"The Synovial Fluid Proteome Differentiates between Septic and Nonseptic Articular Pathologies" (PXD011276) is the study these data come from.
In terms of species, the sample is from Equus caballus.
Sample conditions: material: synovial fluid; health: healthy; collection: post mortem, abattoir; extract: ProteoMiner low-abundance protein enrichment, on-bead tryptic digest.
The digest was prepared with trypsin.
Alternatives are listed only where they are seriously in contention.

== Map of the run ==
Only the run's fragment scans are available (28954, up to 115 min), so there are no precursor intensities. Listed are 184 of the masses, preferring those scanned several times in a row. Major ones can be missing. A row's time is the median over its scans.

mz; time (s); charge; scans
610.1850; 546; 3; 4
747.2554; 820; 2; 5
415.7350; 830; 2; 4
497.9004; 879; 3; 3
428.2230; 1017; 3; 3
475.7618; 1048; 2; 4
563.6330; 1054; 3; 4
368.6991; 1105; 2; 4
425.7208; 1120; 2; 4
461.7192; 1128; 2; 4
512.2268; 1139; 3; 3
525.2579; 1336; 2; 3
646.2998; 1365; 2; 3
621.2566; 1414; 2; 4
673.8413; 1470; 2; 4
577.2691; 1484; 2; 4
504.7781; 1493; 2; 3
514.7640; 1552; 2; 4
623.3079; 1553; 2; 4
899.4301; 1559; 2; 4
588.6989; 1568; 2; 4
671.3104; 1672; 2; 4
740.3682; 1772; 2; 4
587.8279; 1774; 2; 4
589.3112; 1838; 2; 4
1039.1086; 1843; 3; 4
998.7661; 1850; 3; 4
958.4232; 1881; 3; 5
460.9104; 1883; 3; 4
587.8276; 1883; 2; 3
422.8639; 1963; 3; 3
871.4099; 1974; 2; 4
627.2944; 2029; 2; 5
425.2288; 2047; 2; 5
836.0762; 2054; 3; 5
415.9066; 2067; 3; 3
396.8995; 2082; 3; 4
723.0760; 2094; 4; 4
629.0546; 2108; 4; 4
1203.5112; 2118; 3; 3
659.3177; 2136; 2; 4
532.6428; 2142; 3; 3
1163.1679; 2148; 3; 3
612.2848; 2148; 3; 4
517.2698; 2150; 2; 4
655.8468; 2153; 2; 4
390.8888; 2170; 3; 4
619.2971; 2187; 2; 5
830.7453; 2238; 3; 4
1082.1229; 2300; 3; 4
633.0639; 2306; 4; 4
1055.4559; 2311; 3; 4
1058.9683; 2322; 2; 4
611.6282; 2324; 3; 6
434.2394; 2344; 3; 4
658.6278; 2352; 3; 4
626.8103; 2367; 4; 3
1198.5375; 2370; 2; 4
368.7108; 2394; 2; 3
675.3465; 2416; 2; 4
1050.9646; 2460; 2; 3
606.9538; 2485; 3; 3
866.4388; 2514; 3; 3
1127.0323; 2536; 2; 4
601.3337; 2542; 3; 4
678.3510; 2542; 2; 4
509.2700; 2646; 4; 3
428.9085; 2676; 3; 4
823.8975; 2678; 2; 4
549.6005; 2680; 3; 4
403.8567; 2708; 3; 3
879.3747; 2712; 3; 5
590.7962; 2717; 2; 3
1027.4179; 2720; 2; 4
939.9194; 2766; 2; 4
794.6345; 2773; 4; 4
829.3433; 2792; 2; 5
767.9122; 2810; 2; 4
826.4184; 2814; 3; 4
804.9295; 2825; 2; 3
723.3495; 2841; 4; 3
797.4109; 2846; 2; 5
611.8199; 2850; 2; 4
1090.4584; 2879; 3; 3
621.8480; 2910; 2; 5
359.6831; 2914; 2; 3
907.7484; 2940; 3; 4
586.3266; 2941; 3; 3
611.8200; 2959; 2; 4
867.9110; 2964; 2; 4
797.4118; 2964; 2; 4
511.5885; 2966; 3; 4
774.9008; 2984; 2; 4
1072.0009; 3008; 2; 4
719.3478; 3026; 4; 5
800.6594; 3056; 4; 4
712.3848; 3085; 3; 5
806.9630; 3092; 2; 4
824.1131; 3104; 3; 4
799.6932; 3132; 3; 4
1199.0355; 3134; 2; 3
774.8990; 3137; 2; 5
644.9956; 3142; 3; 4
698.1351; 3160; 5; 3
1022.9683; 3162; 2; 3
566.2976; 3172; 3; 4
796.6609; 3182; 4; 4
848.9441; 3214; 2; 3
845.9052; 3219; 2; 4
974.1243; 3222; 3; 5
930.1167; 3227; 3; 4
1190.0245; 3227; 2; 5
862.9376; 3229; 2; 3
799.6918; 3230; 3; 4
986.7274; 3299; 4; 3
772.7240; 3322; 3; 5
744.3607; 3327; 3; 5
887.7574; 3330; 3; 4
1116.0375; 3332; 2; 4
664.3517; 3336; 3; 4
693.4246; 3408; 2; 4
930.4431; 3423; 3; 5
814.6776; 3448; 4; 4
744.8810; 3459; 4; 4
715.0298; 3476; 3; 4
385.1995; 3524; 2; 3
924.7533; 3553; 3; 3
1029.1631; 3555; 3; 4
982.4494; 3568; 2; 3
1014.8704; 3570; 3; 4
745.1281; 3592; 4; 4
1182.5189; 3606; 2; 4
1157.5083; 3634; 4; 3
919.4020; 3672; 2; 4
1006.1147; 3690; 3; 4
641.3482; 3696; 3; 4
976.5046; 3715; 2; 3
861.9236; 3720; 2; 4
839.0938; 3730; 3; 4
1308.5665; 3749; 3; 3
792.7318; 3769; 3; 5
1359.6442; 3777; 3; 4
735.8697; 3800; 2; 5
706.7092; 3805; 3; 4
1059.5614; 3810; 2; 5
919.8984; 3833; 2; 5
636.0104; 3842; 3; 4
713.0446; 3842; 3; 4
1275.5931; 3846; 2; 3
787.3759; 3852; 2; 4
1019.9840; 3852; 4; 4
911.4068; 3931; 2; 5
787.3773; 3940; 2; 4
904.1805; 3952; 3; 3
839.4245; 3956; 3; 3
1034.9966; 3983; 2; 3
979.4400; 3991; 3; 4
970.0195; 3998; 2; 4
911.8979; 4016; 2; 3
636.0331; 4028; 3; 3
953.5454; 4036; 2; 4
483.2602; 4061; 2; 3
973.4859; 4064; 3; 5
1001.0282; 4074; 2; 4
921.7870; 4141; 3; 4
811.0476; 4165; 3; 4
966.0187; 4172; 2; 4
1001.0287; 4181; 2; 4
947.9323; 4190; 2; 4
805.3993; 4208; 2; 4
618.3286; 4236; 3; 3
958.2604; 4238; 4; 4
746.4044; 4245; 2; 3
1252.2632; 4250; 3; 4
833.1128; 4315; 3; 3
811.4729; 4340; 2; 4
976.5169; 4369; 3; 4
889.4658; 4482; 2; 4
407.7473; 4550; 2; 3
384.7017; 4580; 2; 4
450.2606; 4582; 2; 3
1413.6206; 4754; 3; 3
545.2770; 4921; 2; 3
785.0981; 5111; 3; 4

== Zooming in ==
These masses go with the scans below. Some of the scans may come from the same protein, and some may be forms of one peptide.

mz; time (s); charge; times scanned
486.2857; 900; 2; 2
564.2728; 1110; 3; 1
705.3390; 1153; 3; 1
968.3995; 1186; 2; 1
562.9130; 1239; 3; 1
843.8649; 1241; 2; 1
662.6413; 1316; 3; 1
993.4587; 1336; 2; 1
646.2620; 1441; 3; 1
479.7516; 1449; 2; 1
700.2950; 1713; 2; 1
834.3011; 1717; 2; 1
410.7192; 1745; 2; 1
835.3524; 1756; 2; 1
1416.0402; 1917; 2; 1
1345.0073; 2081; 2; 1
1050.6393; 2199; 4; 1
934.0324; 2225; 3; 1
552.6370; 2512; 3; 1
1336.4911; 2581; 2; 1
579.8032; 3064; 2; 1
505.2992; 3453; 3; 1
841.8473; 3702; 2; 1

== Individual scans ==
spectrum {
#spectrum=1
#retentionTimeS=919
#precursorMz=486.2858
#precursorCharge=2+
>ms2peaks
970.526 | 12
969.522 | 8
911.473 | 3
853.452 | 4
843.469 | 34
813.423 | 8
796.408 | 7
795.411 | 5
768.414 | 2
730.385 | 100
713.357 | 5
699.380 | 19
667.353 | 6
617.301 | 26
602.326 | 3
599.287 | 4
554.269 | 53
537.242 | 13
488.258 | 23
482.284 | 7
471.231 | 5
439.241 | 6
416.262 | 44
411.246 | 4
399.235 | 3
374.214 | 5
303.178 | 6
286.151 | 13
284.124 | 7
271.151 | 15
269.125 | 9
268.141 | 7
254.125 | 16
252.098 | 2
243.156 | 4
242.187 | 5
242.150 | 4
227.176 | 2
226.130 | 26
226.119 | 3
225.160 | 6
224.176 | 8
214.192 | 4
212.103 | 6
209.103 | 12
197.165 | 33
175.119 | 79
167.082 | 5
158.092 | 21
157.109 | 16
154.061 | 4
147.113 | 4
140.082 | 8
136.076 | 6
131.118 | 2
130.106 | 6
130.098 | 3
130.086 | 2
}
Putative IDs: {"KILENAQR": "almost certain, 99%"}
Protein: Signal transducer and activator of transcription (STAT1, A0A9L0RQS9)
Fragment ions:
y6: 730.385
y1: 175.119
y7: 843.469
y5: 617.301
y4: 488.258
y1-NH3: 158.092
y1-H2O: 157.109
y2-NH3: 286.151
b2-H2O: 224.176
y2: 303.178
b2-NH3: 225.160
y3: 374.214
y4-NH3: 471.231
y6-NH3: 713.357
b2: 242.187
a2: 214.192
y5-H2O: 599.287
IL internal: 227.176

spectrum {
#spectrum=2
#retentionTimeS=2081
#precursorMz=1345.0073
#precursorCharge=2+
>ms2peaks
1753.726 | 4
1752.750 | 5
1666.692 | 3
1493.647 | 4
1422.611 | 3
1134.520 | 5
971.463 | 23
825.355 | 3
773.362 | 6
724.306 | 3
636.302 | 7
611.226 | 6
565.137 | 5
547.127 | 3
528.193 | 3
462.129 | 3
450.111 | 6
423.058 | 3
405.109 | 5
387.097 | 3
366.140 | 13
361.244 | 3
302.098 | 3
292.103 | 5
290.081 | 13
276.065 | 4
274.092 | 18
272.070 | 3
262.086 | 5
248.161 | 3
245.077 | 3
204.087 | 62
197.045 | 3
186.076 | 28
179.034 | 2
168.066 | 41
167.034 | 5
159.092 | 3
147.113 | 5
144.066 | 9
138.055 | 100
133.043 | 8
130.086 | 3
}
Putative IDs: {"C(+57.02)EC(+57.02)DEGWSGDAC(+57.02)QYPTHC(+57.02)DLTK": "almost certain, 99%"}
Protein: Integrin beta-like protein 1 (ITGBL1, A0A9L0SZM1)
Fragment ions:
y8: 971.463
b2: 290.081
a1: 133.043
y5: 636.302
y6: 773.362
b3: 450.111
PTHC(+57.02)D internal: 611.226
a2: 262.086
y9: 1134.520
EC(+57.02)D internal: 405.109
y1: 147.113
b4: 565.137
y12: 1493.647
C(+57.02)DEG internal: 462.129
PTHC(+57.02)DL internal: 724.306
y1-NH3: 130.086
y2: 248.161
EC(+57.02)D-H2O internal: 387.097
y3: 361.244
b4-H2O: 547.127
DEG internal: 302.098
imm. W: 159.092
b2-H2O: 272.070
y11: 1422.611

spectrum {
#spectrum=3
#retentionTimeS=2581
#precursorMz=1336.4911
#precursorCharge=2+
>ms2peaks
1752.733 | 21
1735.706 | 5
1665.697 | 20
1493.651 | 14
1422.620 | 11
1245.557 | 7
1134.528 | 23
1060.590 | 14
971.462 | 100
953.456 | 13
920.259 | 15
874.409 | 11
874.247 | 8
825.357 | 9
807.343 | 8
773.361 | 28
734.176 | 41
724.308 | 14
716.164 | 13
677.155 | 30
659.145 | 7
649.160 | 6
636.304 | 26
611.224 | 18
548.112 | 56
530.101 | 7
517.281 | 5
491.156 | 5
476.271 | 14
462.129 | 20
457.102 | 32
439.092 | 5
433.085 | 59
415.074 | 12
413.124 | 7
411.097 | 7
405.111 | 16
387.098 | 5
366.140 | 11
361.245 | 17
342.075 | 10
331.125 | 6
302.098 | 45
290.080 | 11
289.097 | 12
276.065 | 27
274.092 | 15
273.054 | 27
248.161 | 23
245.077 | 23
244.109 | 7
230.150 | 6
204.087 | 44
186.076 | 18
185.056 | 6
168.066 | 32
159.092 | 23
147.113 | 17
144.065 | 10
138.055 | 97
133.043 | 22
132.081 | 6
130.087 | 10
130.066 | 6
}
Compared with scan 2, the neutral mass is about 17.03 Da lighter. Shared peaks include scan 2's y2, y3, y5, y6, y8, y9, y11 and y12. Shifted by that mass: scan 2's b2 to 273.054, b3 to 433.085, b4 to 548.112.
Putative IDs: {"C(+39.99)EC(+57.02)DEGWSGDAC(+57.02)QYPTHC(+57.02)DLTK": "more likely than not, 75%"}
Protein: Integrin beta-like protein 1 (ITGBL1, A0A9L0SZM1), if the peptide is right
Fragment ions:
y8: 971.462
b3: 433.085
b4: 548.112
DEG internal: 302.098
b6: 734.176
b5: 677.155
y6: 773.361
b2: 273.054
C(+57.02)D internal: 276.065
y5: 636.304
imm. W: 159.092
DE internal: 245.077
y2: 248.161
y9: 1134.528
imm. C(cam): 133.043
y15: 1752.733
C(+57.02)DEG internal: 462.129
y14: 1665.697
PTHC(+57.02)D internal: 611.224
y3: 361.245
y1: 147.113
EC(+57.02)D internal: 405.111
b7: 920.259
y4: 476.271
PTHC(+57.02)DL internal: 724.308
y12: 1493.651
b6-H2O: 716.164
y8-H2O: 953.456
b3-H2O: 415.074
C(+57.02)Q internal: 289.097
EC(+57.02) internal: 290.080
y7: 874.409
y11: 1422.620
y1-NH3: 130.087
b4-H2O: 530.101
GW internal: 244.109
HC(+57.02)D internal: 413.124
b5-H2O: 659.145
y10-NH3: 1245.557
y2-H2O: 230.150
SGDA internal: 331.125
a5: 649.160
y15-NH3: 1735.706
EC(+57.02)D-H2O internal: 387.098

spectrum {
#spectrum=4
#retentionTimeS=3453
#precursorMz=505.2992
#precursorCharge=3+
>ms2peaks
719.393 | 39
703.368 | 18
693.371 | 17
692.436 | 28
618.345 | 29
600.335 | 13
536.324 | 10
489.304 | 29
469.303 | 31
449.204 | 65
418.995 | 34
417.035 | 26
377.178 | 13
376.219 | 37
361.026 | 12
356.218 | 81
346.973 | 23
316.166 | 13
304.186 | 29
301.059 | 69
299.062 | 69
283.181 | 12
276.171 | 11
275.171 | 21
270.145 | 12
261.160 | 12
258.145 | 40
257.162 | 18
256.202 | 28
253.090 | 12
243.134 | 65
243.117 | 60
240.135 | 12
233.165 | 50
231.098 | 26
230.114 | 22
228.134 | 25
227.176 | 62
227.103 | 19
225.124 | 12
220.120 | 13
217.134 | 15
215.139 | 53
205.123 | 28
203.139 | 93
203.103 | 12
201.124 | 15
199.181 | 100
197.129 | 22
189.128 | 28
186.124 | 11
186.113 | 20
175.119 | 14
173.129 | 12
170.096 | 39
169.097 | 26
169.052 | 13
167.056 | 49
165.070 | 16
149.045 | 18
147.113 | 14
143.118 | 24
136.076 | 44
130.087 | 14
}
Putative IDs: {"IIELLNVTELTQK": "almost certain, 99%"}
Protein: Signal transducer and activator of transcription (STAT1, A0A9L0RQS9)
Fragment ions:
a2: 199.181
b3: 356.218
b2: 227.176
y2-NH3: 258.145
y6: 719.393
y3: 376.219
b4: 469.303
y4: 489.304
y5: 618.345
y2: 275.171
y2-H2O: 257.162
y1: 147.113
y1-NH3: 130.087
y5-H2O: 600.335

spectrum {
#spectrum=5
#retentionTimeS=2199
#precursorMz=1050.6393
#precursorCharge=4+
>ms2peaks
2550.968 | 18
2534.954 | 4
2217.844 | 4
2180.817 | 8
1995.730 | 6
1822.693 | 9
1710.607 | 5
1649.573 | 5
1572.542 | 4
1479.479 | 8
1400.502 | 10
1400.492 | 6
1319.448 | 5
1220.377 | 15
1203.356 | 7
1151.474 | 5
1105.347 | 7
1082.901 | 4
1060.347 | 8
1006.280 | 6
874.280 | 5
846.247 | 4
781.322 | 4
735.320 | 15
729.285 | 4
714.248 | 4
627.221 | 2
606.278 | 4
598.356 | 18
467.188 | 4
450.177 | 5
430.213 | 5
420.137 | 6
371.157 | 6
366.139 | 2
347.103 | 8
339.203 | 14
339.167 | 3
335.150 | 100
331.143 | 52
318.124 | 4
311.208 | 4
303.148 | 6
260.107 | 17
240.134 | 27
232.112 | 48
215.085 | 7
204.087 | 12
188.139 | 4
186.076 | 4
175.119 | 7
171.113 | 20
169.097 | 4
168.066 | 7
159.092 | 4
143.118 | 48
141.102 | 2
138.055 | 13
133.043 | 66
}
Putative IDs: {"GIC(+57.02)VC(+57.02)GEC(+57.02)SC(+57.02)HDVDPTGDWGDIHGDTC(+57.02)EC(+57.02)DERDC(+57.02)R": "highly likely, 90%"}
Protein: Integrin beta-like protein 1 (ITGBL1, A0A9L0SZM1)
Fragment ions:
y2: 335.150
imm. C(cam): 133.043
b3: 331.143
a2: 143.118
C(+57.02)V-CO internal: 232.112
b2: 171.113
y21: 2550.968
C(+57.02)V internal: 260.107
y5: 735.320
y10: 1400.502
y14: 1822.693
C(+57.02)GE internal: 347.103
y17: 2180.817
y1: 175.119
a3: 303.148
C(+57.02)VC(+57.02) internal: 420.137
DPTG internal: 371.157
b4: 430.213
b14: 1649.573
y3: 450.177
HDVD internal: 467.188
imm. W: 159.092
y2-NH3: 318.124
y12: 1572.542
y4: 606.278

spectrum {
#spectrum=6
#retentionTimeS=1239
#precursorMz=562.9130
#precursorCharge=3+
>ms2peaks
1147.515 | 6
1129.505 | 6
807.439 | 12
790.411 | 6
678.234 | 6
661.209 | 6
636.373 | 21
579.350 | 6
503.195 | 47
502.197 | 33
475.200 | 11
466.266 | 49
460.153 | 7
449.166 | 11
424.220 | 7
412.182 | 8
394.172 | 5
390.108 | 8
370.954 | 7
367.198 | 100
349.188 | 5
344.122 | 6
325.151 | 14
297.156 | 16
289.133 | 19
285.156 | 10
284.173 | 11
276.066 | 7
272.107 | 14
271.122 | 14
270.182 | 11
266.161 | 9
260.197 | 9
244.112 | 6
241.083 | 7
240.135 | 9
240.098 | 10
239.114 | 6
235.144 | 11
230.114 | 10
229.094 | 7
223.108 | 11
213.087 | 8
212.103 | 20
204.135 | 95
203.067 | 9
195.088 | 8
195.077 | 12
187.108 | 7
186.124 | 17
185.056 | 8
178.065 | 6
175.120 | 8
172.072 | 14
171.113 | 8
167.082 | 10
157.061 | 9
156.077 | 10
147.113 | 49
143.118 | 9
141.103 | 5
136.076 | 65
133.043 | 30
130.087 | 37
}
Putative IDs: {"C(+57.02)KC(+57.02)DNSDGNGLVYGK": "almost certain, 99%"}
Protein: Integrin beta-like protein 1 (ITGBL1, A0A9L0SZM1)
Fragment ions:
y3: 367.198
y2: 204.135
imm. Y: 136.076
y4: 466.266
y1: 147.113
y1-NH3: 130.087
a1: 133.043
y6: 636.373
b2: 289.133
y2-H2O: 186.124
b2-NH3: 272.107
b2-H2O: 271.122
GN internal: 172.072
y8: 807.439
b3: 449.166
GLV internal: 270.182
NGL internal: 285.156
GL-CO internal: 143.118
SD internal: 203.067
GL internal: 171.113
SD-H2O internal: 185.056
C(+57.02)DN internal: 390.108
b8-H2O^2: 460.153
GNG internal: 229.094
C(+57.02)D internal: 276.066
y2-NH3: 187.108
y5: 579.350
DGNG internal: 344.122
b5: 678.234
y8-NH3: 790.411
b5-NH3: 661.209
y3-H2O: 349.188

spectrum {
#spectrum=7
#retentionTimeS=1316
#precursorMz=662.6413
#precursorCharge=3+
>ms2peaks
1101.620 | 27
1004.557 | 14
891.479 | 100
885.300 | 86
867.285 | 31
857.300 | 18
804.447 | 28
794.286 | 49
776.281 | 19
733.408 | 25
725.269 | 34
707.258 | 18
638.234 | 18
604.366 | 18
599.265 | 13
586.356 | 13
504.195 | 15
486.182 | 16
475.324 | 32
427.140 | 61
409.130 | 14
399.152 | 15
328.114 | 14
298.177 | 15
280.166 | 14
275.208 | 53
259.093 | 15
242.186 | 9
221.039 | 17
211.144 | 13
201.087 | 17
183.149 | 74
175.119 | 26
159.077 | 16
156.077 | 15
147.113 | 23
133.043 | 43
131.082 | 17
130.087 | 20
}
Putative IDs: {"C(+57.02)EHPNSC(+57.02)PLSAEESIKK": "almost certain, 99%"}
Protein: Integrin beta-like protein 1 (ITGBL1, A0A9L0SZM1)
Fragment ions:
y8: 891.479
b7: 885.300
PL-CO internal: 183.149
b3: 427.140
y2: 275.208
a1: 133.043
b6: 725.269
y4: 475.324
b7-H2O: 867.285
y7: 804.447
y10: 1101.620
y6: 733.408
y1: 147.113
y1-NH3: 130.087
b5: 638.234
y5: 604.366
a7: 857.300
b6-H2O: 707.258
SA-CO internal: 131.082
AE internal: 201.087
SA internal: 159.077
PLS internal: 298.177
EE internal: 259.093
b3-H2O: 409.130
y9: 1004.557
PLS-H2O internal: 280.166
y5-H2O: 586.356
PL internal: 211.144
IK internal: 242.186

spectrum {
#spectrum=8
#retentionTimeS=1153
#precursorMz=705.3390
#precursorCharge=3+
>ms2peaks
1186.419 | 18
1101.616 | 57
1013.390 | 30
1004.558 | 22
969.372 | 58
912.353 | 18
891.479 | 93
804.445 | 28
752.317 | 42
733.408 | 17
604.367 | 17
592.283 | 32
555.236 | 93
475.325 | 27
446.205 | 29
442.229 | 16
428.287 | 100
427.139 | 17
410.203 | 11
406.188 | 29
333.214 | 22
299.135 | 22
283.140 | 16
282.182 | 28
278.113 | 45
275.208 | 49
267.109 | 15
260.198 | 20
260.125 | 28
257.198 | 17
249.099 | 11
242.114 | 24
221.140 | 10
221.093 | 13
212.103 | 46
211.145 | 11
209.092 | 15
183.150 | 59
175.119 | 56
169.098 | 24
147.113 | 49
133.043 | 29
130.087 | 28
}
Relative to scan 7, this peptide measures about 128.09 Da heavier. Recurring here: scan 7's y2, y4, y5, y6, y7, y8, y9 and y10. Shifted by that mass: that scan's b3 to 555.236 (b4 here), b7 to 1013.390 (b8 here).
Putative IDs: {"KC(+57.02)EHPNSC(+57.02)PLSAEESIKK": "almost certain, 99%"}
Protein: Integrin beta-like protein 1 (ITGBL1, A0A9L0SZM1)
Fragment ions:
b4: 555.236
y8: 891.479
y10: 1101.616
y2: 275.208
y1: 147.113
b8: 1013.390
imm. C(cam): 133.043
y1-NH3: 130.087
y7: 804.445
y4: 475.325
y9: 1004.558
PNS internal: 299.135
y6: 733.408
y2-H2O: 257.198
y5: 604.367
C(+57.02)EH internal: 427.139

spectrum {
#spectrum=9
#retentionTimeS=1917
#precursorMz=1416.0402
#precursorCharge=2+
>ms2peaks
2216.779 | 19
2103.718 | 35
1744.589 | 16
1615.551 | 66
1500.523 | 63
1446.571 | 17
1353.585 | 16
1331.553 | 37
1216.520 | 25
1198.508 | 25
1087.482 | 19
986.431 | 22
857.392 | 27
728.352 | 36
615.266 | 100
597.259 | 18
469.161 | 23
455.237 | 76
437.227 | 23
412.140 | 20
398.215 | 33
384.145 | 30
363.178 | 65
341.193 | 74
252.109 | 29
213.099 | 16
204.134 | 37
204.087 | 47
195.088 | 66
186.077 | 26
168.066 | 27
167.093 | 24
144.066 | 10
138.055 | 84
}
Putative IDs: {"FC(+57.02)EC(+57.02)DDREC(+57.02)IDDETEEIC(+57.02)GGHGK": "almost certain, 99%"}
Protein: Integrin beta-like protein 1 (ITGBL1, A0A9L0SZM1)
Fragment ions:
y6: 615.266
y5: 455.237
y3: 341.193
GH internal: 195.088
b12: 1615.551
b11: 1500.523
y12: 1331.553
y2: 204.134
y7: 728.352
b16: 2103.718
y4: 398.215
GGH internal: 252.109
y8: 857.392
y11: 1216.520
y11-H2O: 1198.508
GH-CO internal: 167.093
y9: 986.431
C(+57.02)GGH internal: 412.140
y10: 1087.482
y13: 1446.571
b13: 1744.589

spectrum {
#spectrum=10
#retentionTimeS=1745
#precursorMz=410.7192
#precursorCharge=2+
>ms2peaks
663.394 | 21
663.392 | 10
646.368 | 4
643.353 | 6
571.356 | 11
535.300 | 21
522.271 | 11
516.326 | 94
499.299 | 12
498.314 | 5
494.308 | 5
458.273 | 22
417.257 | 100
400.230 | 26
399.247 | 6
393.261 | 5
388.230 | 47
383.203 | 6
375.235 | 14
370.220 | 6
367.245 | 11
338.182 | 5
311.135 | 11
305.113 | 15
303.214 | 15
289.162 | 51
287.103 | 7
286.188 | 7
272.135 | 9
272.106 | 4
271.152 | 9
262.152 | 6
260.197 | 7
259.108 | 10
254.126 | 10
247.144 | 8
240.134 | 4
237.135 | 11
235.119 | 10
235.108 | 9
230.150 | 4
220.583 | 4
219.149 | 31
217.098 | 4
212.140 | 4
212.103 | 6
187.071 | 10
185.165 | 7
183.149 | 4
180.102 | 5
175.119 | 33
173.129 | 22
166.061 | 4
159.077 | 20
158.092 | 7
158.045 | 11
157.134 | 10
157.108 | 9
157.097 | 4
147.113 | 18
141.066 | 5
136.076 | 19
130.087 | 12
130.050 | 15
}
Putative IDs: {"EGVFVNR": "almost certain, 99%"}
Protein: Cytosolic purine 5'-nucleotidase (NT5C2, A0A3Q2I5Y9)
Fragment ions:
y2: 289.162
y3: 388.230
y1: 175.119
y4: 535.300
a2: 159.077
b2: 187.071
y2-H2O: 271.152
y2-NH3: 272.135
y1-H2O: 157.108
y1-NH3: 158.092
y3-H2O: 370.220

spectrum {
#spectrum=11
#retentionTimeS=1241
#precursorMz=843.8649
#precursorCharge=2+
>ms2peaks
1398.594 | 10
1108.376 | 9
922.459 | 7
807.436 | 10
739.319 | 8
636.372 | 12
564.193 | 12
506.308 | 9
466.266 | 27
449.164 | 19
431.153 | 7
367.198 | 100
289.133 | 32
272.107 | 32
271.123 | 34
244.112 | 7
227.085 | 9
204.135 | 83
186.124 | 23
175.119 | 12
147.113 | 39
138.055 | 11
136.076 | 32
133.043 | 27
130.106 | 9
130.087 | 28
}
The same neutral mass as scan 6, at another charge and at about the same time. Recurring here: that scan's b2, b3, y1, y2, y3, y4, y6 and y8.
Putative IDs: {"C(+57.02)KC(+57.02)DNSDGNGLVYGK": "almost certain, 99%"}
Protein: Integrin beta-like protein 1 (ITGBL1, A0A9L0SZM1)
Fragment ions:
y3: 367.198
y2: 204.135
y1: 147.113
b2-H2O: 271.123
imm. Y: 136.076
b2: 289.133
b2-NH3: 272.107
y1-NH3: 130.087
y4: 466.266
a1: 133.043
y2-H2O: 186.124
b3: 449.164
y6: 636.372
b4: 564.193
y13: 1398.594
y8: 807.436
b10: 1108.376
y9: 922.459
b3-H2O: 431.153

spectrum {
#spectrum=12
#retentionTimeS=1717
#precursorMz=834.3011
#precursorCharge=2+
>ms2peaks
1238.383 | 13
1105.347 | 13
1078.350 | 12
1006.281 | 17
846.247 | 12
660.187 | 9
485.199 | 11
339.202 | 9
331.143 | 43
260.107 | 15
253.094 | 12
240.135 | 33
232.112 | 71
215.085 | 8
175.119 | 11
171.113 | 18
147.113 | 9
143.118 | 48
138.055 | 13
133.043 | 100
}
Putative IDs: {"GIC(+57.02)VC(+57.02)GEC(+57.02)SC(+57.02)HDVD": "highly likely, 90%"}
Protein: Integrin beta-like protein 1 (ITGBL1, A0A9L0SZM1)
Fragment ions:
imm. C(cam): 133.043
a2: 143.118
b3: 331.143
b2: 171.113
y10: 1238.383
y9: 1078.350
y4: 485.199

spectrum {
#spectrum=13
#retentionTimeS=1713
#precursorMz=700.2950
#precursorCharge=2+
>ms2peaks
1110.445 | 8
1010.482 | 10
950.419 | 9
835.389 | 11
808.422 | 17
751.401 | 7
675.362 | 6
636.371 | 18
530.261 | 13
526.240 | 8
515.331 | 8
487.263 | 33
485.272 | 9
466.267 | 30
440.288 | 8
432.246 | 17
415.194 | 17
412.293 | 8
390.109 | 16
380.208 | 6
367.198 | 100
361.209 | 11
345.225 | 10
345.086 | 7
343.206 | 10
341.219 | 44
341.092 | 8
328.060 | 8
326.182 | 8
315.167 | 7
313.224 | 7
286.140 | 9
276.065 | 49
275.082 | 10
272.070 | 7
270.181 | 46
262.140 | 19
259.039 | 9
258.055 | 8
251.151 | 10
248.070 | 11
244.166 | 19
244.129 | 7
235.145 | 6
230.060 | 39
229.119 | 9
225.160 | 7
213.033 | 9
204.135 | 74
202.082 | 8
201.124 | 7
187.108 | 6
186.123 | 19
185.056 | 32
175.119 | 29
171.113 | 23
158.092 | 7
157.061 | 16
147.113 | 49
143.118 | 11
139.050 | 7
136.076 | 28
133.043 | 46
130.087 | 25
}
Compared with scan 11, the neutral mass is about 287.14 Da lighter. Shared peaks include that scan's y1, y2, y3, y4 and y6.
Putative IDs: {"C(+57.02)DNSDGN(+0.98)GLVYGK": "almost certain, 99%"}
Protein: Integrin beta-like protein 1 (ITGBL1, A0A9L0SZM1)
Fragment ions:
y3: 367.198
y2: 204.135
y1: 147.113
b2: 276.065
GLV internal: 270.181
a1: 133.043
y4: 466.267
imm. Y: 136.076
y1-NH3: 130.087
GL internal: 171.113
y2-H2O: 186.123
y6: 636.371
y8: 808.422
b3: 390.109
a2: 248.070
GL-CO internal: 143.118
y10: 1010.482
N(+0.98)GL internal: 286.140
b2-H2O: 258.055
NS internal: 202.082
y7: 751.401
y2-NH3: 187.108

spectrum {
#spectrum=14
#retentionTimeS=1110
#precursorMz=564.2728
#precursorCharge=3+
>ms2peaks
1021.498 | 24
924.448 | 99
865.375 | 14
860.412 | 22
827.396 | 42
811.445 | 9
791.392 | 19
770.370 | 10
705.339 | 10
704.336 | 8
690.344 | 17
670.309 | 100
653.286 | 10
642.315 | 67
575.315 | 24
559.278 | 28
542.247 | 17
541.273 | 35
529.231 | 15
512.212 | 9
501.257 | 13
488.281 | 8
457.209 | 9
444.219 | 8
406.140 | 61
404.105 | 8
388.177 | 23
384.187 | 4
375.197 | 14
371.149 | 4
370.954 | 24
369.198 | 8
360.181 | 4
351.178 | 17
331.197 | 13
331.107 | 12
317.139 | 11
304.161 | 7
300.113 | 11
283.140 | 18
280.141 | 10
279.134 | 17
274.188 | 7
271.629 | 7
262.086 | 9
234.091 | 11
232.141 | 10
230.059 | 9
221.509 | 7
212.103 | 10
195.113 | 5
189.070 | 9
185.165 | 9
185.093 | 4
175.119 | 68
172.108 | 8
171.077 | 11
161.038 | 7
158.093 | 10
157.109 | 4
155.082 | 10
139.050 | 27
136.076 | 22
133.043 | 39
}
Putative IDs: {"C(+57.02)RAPGQPPGGALC(+57.02)HGR": "almost certain, 99%"}
Protein: Integrin beta-like protein 1 (ITGBL1, A0A9L0SZM1)
Fragment ions:
b6: 670.309
y9: 924.448
y1: 175.119
y5: 642.315
y8: 827.396
a1: 133.043
y10: 1021.498
b3: 388.177
PGQ internal: 283.140
b5: 542.247
y4: 529.231
b2-NH3: 300.113
b2: 317.139
y2: 232.141
y1-NH3: 158.093
y7: 770.370
PGG internal: 212.103
b6-NH3: 653.286
PG internal: 155.082
y3: 369.198
b5^2: 271.629
PP internal: 195.113
a3: 360.181
b7^2: 384.187
y1-H2O: 157.109
b3-NH3: 371.149

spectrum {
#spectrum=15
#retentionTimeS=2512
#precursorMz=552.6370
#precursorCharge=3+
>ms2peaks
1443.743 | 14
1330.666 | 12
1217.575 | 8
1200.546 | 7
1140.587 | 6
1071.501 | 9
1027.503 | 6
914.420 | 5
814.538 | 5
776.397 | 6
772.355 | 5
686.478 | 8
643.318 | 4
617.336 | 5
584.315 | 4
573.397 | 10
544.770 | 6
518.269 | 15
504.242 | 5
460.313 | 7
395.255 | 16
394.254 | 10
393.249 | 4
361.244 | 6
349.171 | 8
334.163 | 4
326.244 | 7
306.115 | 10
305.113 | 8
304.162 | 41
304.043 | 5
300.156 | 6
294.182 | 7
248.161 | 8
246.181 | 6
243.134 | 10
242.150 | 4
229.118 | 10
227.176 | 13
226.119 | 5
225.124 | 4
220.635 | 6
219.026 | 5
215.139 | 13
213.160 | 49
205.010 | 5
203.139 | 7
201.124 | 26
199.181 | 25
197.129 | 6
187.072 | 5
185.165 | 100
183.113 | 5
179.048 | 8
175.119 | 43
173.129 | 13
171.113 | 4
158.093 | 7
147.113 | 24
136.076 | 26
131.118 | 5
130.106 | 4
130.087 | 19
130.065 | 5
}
Putative IDs: {"LVILEGELERAEER": "almost certain, 99%"}
Protein: Tropomyosin alpha-4 chain (TPM4, P02561)
Fragment ions:
a2: 185.165
b2: 213.160
y1: 175.119
y2: 304.162
IL-CO internal: 199.181
y12: 1443.743
LE-CO internal: 215.139
IL internal: 227.176
y11: 1330.666
LE internal: 243.134
y9-NH3: 1071.501
y10: 1217.575
y1-NH3: 158.093
b3: 326.244
y10-NH3: 1200.546
y9^2: 544.770
LEG internal: 300.156
y6-NH3: 772.355
EG internal: 187.072
y4: 504.242
LE-H2O internal: 225.124
y5-NH3: 643.318

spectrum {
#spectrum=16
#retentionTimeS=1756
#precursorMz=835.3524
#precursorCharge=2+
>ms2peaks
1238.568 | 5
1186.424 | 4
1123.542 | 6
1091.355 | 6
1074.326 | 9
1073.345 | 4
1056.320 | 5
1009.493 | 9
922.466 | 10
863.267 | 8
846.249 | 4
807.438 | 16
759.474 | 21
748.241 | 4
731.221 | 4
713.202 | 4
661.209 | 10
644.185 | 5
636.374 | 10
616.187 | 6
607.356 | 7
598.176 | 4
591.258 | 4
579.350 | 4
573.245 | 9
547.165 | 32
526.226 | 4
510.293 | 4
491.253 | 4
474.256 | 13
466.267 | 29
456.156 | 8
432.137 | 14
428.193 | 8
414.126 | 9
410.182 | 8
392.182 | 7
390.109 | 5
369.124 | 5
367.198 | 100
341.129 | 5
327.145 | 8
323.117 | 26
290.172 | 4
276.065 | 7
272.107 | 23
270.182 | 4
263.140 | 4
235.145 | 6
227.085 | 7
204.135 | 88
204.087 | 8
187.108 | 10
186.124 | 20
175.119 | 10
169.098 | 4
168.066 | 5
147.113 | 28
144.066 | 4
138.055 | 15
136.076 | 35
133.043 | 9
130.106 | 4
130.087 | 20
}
Relative to scan 11, this peptide measures about 17.03 Da lighter. The peaks in common include scan 11's y1, y2, y3, y4, y6, y8 and y9. Shifted by that mass: that scan's b2 to 272.107, b3 to 432.137, b4 to 547.165, b10 to 1091.355.
Putative IDs: {"C(+39.99)KC(+57.02)DNSDGNGLVYGK": "more likely than not, 75%"}
Protein: Integrin beta-like protein 1 (ITGBL1, A0A9L0SZM1), if the peptide is right
Fragment ions:
y3: 367.198
y2: 204.135
imm. Y: 136.076
b4: 547.165
y4: 466.267
y1: 147.113
b2: 272.107
y1-NH3: 130.087
y2-H2O: 186.124
y8: 807.438
b3: 432.137
y9: 922.466
y2-NH3: 187.108
b5: 661.209
y6: 636.374
imm. C(cam): 133.043
b3-H2O: 414.126
b10-NH3: 1074.326
y10: 1009.493
b7: 863.267
C(+57.02)D internal: 276.065
VY-CO internal: 235.145
b10: 1091.355
y11: 1123.542
y12: 1238.568
b5-NH3: 644.185
C(+57.02)DN internal: 390.109
b6: 748.241
b10-H2O: 1073.345
VY internal: 263.140
y5: 579.350
b11-H2O: 1186.424
b7-NH3: 846.249
GLV internal: 270.182

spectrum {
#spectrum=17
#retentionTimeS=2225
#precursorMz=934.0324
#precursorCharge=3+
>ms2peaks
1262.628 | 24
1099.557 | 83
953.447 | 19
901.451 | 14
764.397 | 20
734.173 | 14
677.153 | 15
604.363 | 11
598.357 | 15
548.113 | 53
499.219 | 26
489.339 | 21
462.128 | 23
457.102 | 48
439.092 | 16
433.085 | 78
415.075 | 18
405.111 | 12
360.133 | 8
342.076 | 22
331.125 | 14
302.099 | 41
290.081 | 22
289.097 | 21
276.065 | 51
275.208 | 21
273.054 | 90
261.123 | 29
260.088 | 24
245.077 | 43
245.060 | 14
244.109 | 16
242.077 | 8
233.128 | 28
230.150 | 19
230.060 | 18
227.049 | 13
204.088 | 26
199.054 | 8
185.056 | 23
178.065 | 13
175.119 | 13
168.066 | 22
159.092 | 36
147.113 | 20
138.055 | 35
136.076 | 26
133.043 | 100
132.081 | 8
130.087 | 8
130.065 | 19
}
Putative IDs: {"C(+39.99)EC(+57.02)DEGWSGDAC(+57.02)QYPTHC(+57.02)DLTKK": "more likely than not, 75%"}
Protein: Integrin beta-like protein 1 (ITGBL1, A0A9L0SZM1), if the peptide is right
Fragment ions:
imm. C(cam): 133.043
b2: 273.054
y9: 1099.557
b3: 433.085
b4: 548.113
C(+57.02)D internal: 276.065
DE internal: 245.077
DEG internal: 302.099
imm. W: 159.092
YP internal: 261.123
YP-CO internal: 233.128
imm. Y: 136.076
SGD internal: 260.088
y10: 1262.628
C(+57.02)DEG internal: 462.128
EC(+57.02) internal: 290.081
y2: 275.208
y4: 489.339
C(+57.02)Q internal: 289.097
y6: 764.397
y1: 147.113
TK internal: 230.150
b3-H2O: 415.075
GW internal: 244.109
b5: 677.153
a2: 245.060
b6: 734.173
y7: 901.451
SGDA internal: 331.125
y5: 604.363
AC(+57.02)Q internal: 360.133
SGD-H2O internal: 242.077
y1-NH3: 130.087

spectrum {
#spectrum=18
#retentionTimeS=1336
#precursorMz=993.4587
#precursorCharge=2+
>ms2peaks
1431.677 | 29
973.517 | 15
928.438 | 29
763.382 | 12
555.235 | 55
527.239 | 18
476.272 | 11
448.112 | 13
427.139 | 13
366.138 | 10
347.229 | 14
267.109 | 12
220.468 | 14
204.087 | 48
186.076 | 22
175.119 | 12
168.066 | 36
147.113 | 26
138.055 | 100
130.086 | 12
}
Compared with scan 8, this peptide measures about 128.09 Da lighter. Recurring here: that scan's b4 and y1. Shifted by that mass: that scan's y4 to 347.229 (y3 here), y5 to 476.272 (y4 here), y8 to 763.382 (y7 here), y10 to 973.517 (y9 here).
Putative IDs: {"KC(+57.02)EHPNSC(+57.02)PLSAEESIK": "highly likely, 90%"}
Protein: Integrin beta-like protein 1 (ITGBL1, A0A9L0SZM1)
Fragment ions:
b4: 555.235
y13: 1431.677
y1: 147.113
a4: 527.239
y9: 973.517
y3: 347.229
C(+57.02)EH internal: 427.139
y1-NH3: 130.086
y7: 763.382
y4: 476.272

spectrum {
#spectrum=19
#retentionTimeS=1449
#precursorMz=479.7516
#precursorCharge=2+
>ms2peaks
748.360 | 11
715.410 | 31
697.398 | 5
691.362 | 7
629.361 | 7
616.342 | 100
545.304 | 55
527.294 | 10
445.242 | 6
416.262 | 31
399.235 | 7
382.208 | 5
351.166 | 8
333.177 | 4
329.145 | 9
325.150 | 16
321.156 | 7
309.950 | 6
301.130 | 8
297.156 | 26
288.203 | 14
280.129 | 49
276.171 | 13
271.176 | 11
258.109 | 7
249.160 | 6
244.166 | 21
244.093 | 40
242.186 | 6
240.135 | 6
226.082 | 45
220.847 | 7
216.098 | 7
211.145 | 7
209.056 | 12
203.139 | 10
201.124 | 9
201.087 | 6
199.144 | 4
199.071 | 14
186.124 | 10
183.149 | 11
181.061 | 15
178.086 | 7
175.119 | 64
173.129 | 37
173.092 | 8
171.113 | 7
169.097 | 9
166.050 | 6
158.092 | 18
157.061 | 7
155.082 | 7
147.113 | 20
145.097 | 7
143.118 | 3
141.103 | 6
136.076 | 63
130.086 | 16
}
Putative IDs: {"ENVAEQLR": "almost certain, 99%"}
Protein: Prostaglandin reductase 2 (PTGR2, F6T1P0)
Fragment ions:
y5: 616.342
y1: 175.119
y4: 545.304
b2-H2O: 226.082
b2: 244.093
y3: 416.262
y6: 715.410
y1-NH3: 158.092
b3-H2O: 325.150
y2: 288.203
y2-NH3: 271.176
y4-H2O: 527.294
AEQ internal: 329.145
AE-CO internal: 173.092
a2: 216.098
VA internal: 171.113
y3-NH3: 399.235
EQ internal: 258.109
AE internal: 201.087
y6-H2O: 697.398
VA-CO internal: 143.118

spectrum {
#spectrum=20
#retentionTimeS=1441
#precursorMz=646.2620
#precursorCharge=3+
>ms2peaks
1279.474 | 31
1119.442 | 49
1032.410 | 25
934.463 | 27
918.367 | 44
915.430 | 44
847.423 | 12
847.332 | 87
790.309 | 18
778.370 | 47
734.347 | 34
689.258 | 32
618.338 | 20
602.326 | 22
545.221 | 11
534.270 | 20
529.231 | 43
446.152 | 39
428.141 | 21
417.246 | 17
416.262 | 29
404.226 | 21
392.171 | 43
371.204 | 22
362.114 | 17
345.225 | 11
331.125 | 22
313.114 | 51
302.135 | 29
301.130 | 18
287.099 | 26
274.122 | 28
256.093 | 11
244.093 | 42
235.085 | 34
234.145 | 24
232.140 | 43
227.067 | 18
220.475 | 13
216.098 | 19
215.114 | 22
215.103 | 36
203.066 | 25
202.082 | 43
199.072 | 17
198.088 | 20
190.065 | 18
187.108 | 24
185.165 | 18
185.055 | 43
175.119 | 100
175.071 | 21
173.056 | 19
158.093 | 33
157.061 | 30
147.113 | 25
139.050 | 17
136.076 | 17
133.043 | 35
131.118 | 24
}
Putative IDs: {"N(+0.98)SQDVIC(+57.02)SNAGTC(+57.02)HC(+57.02)GR": "highly likely, 90%", "NSQ(+0.98)DVIC(+57.02)SNAGTC(+57.02)HC(+57.02)GR": "less likely, 10%"}
Localization is not certain.
Protein: Integrin beta-like protein 1 (ITGBL1, A0A9L0SZM1)
Fragment ions for the leading candidate:
y1: 175.119
y7: 847.332
b3-H2O: 313.114
y10: 1119.442
y8: 918.367
b2-H2O: 185.055
y3: 392.171
y4: 529.231
y2: 232.140
SN internal: 202.082
QD internal: 244.093
b4: 446.152
DV internal: 215.103
imm. C(cam): 133.043
y1-NH3: 158.093
y5: 689.258
y11: 1279.474
IC(+57.02) internal: 274.122
b2: 203.066
y9: 1032.410
DV-CO internal: 187.108
y2-NH3: 215.114
b3: 331.125
b4-H2O: 428.141
a2: 175.071
SQ-H2O internal: 198.088
SQ internal: 216.098
y6: 790.309
C(+57.02)SN internal: 362.114
b5: 545.221

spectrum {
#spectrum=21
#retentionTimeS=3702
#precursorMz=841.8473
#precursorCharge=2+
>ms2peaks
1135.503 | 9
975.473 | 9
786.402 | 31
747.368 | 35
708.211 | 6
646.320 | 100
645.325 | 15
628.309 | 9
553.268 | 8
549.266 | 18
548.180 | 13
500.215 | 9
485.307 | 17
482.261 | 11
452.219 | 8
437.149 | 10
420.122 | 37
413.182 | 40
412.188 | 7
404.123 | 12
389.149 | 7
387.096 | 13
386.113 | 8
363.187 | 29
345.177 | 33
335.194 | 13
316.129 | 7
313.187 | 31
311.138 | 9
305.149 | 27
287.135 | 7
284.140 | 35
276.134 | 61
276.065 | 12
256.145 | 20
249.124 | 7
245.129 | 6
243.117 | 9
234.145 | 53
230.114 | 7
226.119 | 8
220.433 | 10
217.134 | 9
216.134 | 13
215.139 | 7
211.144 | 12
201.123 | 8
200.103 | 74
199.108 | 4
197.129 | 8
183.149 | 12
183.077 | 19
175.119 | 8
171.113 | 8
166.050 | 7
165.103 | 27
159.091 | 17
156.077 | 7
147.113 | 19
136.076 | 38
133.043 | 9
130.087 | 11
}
Putative IDs: {"C(+39.99)EFQC(+57.02)DITPWESK": "more likely than not, 70%"}
Protein: Integrin beta-like protein 1 (ITGBL1, A0A9L0SZM1), if the peptide is right
Fragment ions:
y5: 646.320
y2: 234.145
PWE internal: 413.182
b3: 420.122
y6: 747.368
y3-H2O: 345.177
y3: 363.187
y1: 147.113
y4: 549.266
imm. W: 159.091
b4: 548.180
y2-H2O: 216.134
QC(+57.02)D internal: 404.123
y1-NH3: 130.087
y5-H2O: 628.309
imm. C(cam): 133.043
PWES internal: 500.215
y8: 975.473
y9: 1135.503
C(+57.02)DI internal: 389.149
b5: 708.211

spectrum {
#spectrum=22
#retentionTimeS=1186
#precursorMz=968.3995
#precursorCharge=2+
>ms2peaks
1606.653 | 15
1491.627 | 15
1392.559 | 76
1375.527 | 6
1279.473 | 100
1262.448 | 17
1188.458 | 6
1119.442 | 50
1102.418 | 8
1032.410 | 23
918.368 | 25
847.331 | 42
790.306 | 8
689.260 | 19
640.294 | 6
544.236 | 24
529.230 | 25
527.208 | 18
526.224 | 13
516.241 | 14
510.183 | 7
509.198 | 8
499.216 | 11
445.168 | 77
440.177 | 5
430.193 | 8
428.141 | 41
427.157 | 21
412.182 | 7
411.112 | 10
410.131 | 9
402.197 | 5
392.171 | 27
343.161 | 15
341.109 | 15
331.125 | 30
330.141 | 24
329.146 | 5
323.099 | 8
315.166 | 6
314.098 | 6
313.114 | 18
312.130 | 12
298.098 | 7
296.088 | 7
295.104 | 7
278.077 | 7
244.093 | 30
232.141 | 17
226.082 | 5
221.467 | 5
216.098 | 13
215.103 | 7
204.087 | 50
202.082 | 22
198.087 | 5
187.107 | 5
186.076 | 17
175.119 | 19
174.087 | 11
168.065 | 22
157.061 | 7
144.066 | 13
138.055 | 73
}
Against scan 20, the neutral mass is about 0.98 Da lighter. The peaks in common include scan 20's y4, y5, y6, y7, y8, y9, y10 and y11. Shifted by that mass: that scan's b2 to 202.082, b3 to 330.141, b4 to 445.168, b5 to 544.236.
Putative IDs: {"NSQDVIC(+57.02)SNAGTC(+57.02)HC(+57.02)GR": "almost certain, 99%"}
Protein: Integrin beta-like protein 1 (ITGBL1, A0A9L0SZM1)
Fragment ions:
y11: 1279.473
b4: 445.168
y12: 1392.559
y10: 1119.442
y7: 847.331
b4-NH3: 428.141
SQD internal: 331.125
QD internal: 244.093
y3: 392.171
y4: 529.230
y8: 918.368
b3: 330.141
b5: 544.236
y9: 1032.410
b2: 202.082
b4-H2O: 427.157
y5: 689.260
y1: 175.119
b5-NH3: 527.208
b3-NH3: 313.114
y11-NH3: 1262.448
y2: 232.141
y13: 1491.627
QDV internal: 343.161
y14: 1606.653
a5: 516.241
SQ internal: 216.098
b5-H2O: 526.224
b3-H2O: 312.130
a2: 174.087
y6: 790.306
y10-NH3: 1102.418
SQDV internal: 430.193
DV internal: 215.103
C(+57.02)H internal: 298.098
b6-NH3: 640.294
y12-NH3: 1375.527
DV-CO internal: 187.107
SQ-H2O internal: 198.087

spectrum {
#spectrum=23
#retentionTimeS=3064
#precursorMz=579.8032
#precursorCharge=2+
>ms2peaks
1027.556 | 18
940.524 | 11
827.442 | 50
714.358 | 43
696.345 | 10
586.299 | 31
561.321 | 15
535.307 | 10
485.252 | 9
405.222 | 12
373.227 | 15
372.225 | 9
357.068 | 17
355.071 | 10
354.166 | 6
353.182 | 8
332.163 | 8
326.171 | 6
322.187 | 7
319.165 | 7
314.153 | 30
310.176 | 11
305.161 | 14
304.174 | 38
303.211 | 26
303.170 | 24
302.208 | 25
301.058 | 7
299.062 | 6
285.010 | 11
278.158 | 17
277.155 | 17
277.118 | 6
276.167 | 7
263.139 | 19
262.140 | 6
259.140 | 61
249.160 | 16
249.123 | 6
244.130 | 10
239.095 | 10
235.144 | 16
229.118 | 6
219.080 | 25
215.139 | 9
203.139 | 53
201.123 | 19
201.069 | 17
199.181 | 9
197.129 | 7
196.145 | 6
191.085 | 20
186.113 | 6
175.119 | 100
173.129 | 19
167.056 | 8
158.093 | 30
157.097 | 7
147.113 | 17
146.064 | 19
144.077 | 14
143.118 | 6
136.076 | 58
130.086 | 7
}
Putative IDs: {"MSILQTYFR": "almost certain, 99%"}
Protein: V-type proton ATPase subunit G (ATP6V1G1, A0A3Q2IGG6)
Fragment ions:
y1: 175.119
imm. Y: 136.076
y6: 827.442
y5: 714.358
y4: 586.299
y1-NH3: 158.093
b3-H2O: 314.153
b2: 219.080
a2: 191.085
SI internal: 201.123
SI-CO internal: 173.129
y8: 1027.556
b2-H2O: 201.069
y2-NH3: 305.161
y6-H2O^2: 405.222
y7: 940.524
y5-H2O: 696.345
y3: 485.252
b3: 332.163
y2: 322.187

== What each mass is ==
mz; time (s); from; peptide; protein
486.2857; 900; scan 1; KILENAQR; STAT1
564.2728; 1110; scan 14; C(+57.02)RAPGQPPGGALC(+57.02)HGR; ITGBL1
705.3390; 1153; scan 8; KC(+57.02)EHPNSC(+57.02)PLSAEESIKK; ITGBL1
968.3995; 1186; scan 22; NSQDVIC(+57.02)SNAGTC(+57.02)HC(+57.02)GR; ITGBL1
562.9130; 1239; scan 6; C(+57.02)KC(+57.02)DNSDGNGLVYGK; ITGBL1
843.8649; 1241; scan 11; C(+57.02)KC(+57.02)DNSDGNGLVYGK; ITGBL1
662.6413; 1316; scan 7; C(+57.02)EHPNSC(+57.02)PLSAEESIKK; ITGBL1
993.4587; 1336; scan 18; KC(+57.02)EHPNSC(+57.02)PLSAEESIK; ITGBL1
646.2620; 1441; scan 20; N(+0.98)SQDVIC(+57.02)SNAGTC(+57.02)HC(+57.02)GR (site uncertain); ITGBL1
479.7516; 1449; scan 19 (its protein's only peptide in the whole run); ENVAEQLR; PTGR2 (rests on one peptide)
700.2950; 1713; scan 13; C(+57.02)DNSDGN(+0.98)GLVYGK; ITGBL1
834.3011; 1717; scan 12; GIC(+57.02)VC(+57.02)GEC(+57.02)SC(+57.02)HDVD; ITGBL1
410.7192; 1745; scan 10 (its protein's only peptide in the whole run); EGVFVNR; NT5C2 (rests on one peptide)
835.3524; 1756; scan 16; C(+39.99)KC(+57.02)DNSDGNGLVYGK (uncertain); ITGBL1, if the peptide is right
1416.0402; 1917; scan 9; FC(+57.02)EC(+57.02)DDREC(+57.02)IDDETEEIC(+57.02)GGHGK; ITGBL1
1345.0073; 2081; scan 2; C(+57.02)EC(+57.02)DEGWSGDAC(+57.02)QYPTHC(+57.02)DLTK; ITGBL1
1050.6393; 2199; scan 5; GIC(+57.02)VC(+57.02)GEC(+57.02)SC(+57.02)HDVDPTGDWGDIHGDTC(+57.02)EC(+57.02)DERDC(+57.02)R; ITGBL1
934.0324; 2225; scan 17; C(+39.99)EC(+57.02)DEGWSGDAC(+57.02)QYPTHC(+57.02)DLTKK (uncertain); ITGBL1, if the peptide is right
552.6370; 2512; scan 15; LVILEGELERAEER; TPM4
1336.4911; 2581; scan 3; C(+39.99)EC(+57.02)DEGWSGDAC(+57.02)QYPTHC(+57.02)DLTK (uncertain); ITGBL1, if the peptide is right
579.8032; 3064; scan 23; MSILQTYFR; ATP6V1G1
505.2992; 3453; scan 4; IIELLNVTELTQK; STAT1
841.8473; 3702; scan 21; C(+39.99)EFQC(+57.02)DITPWESK (uncertain); ITGBL1, if the peptide is right

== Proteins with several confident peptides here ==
- Scans 1 and 4: 2 peptides of Signal transducer and activator of transcription (STAT1, A0A9L0RQS9). These scans cover residues 114-121 and 217-229 of its 773 residues.
- Scans 2, 5, 6, 7, 8, 9, 11, 12, 13, 14, 18, 20 and 22: 11 peptides of Integrin beta-like protein 1 (ITGBL1, A0A9L0SZM1). These scans cover residues 51-66, 115-136, 145-199, 243-277 and 309-326 of its 494 residues. Scans 3, 16, 17 and 21 may belong here too.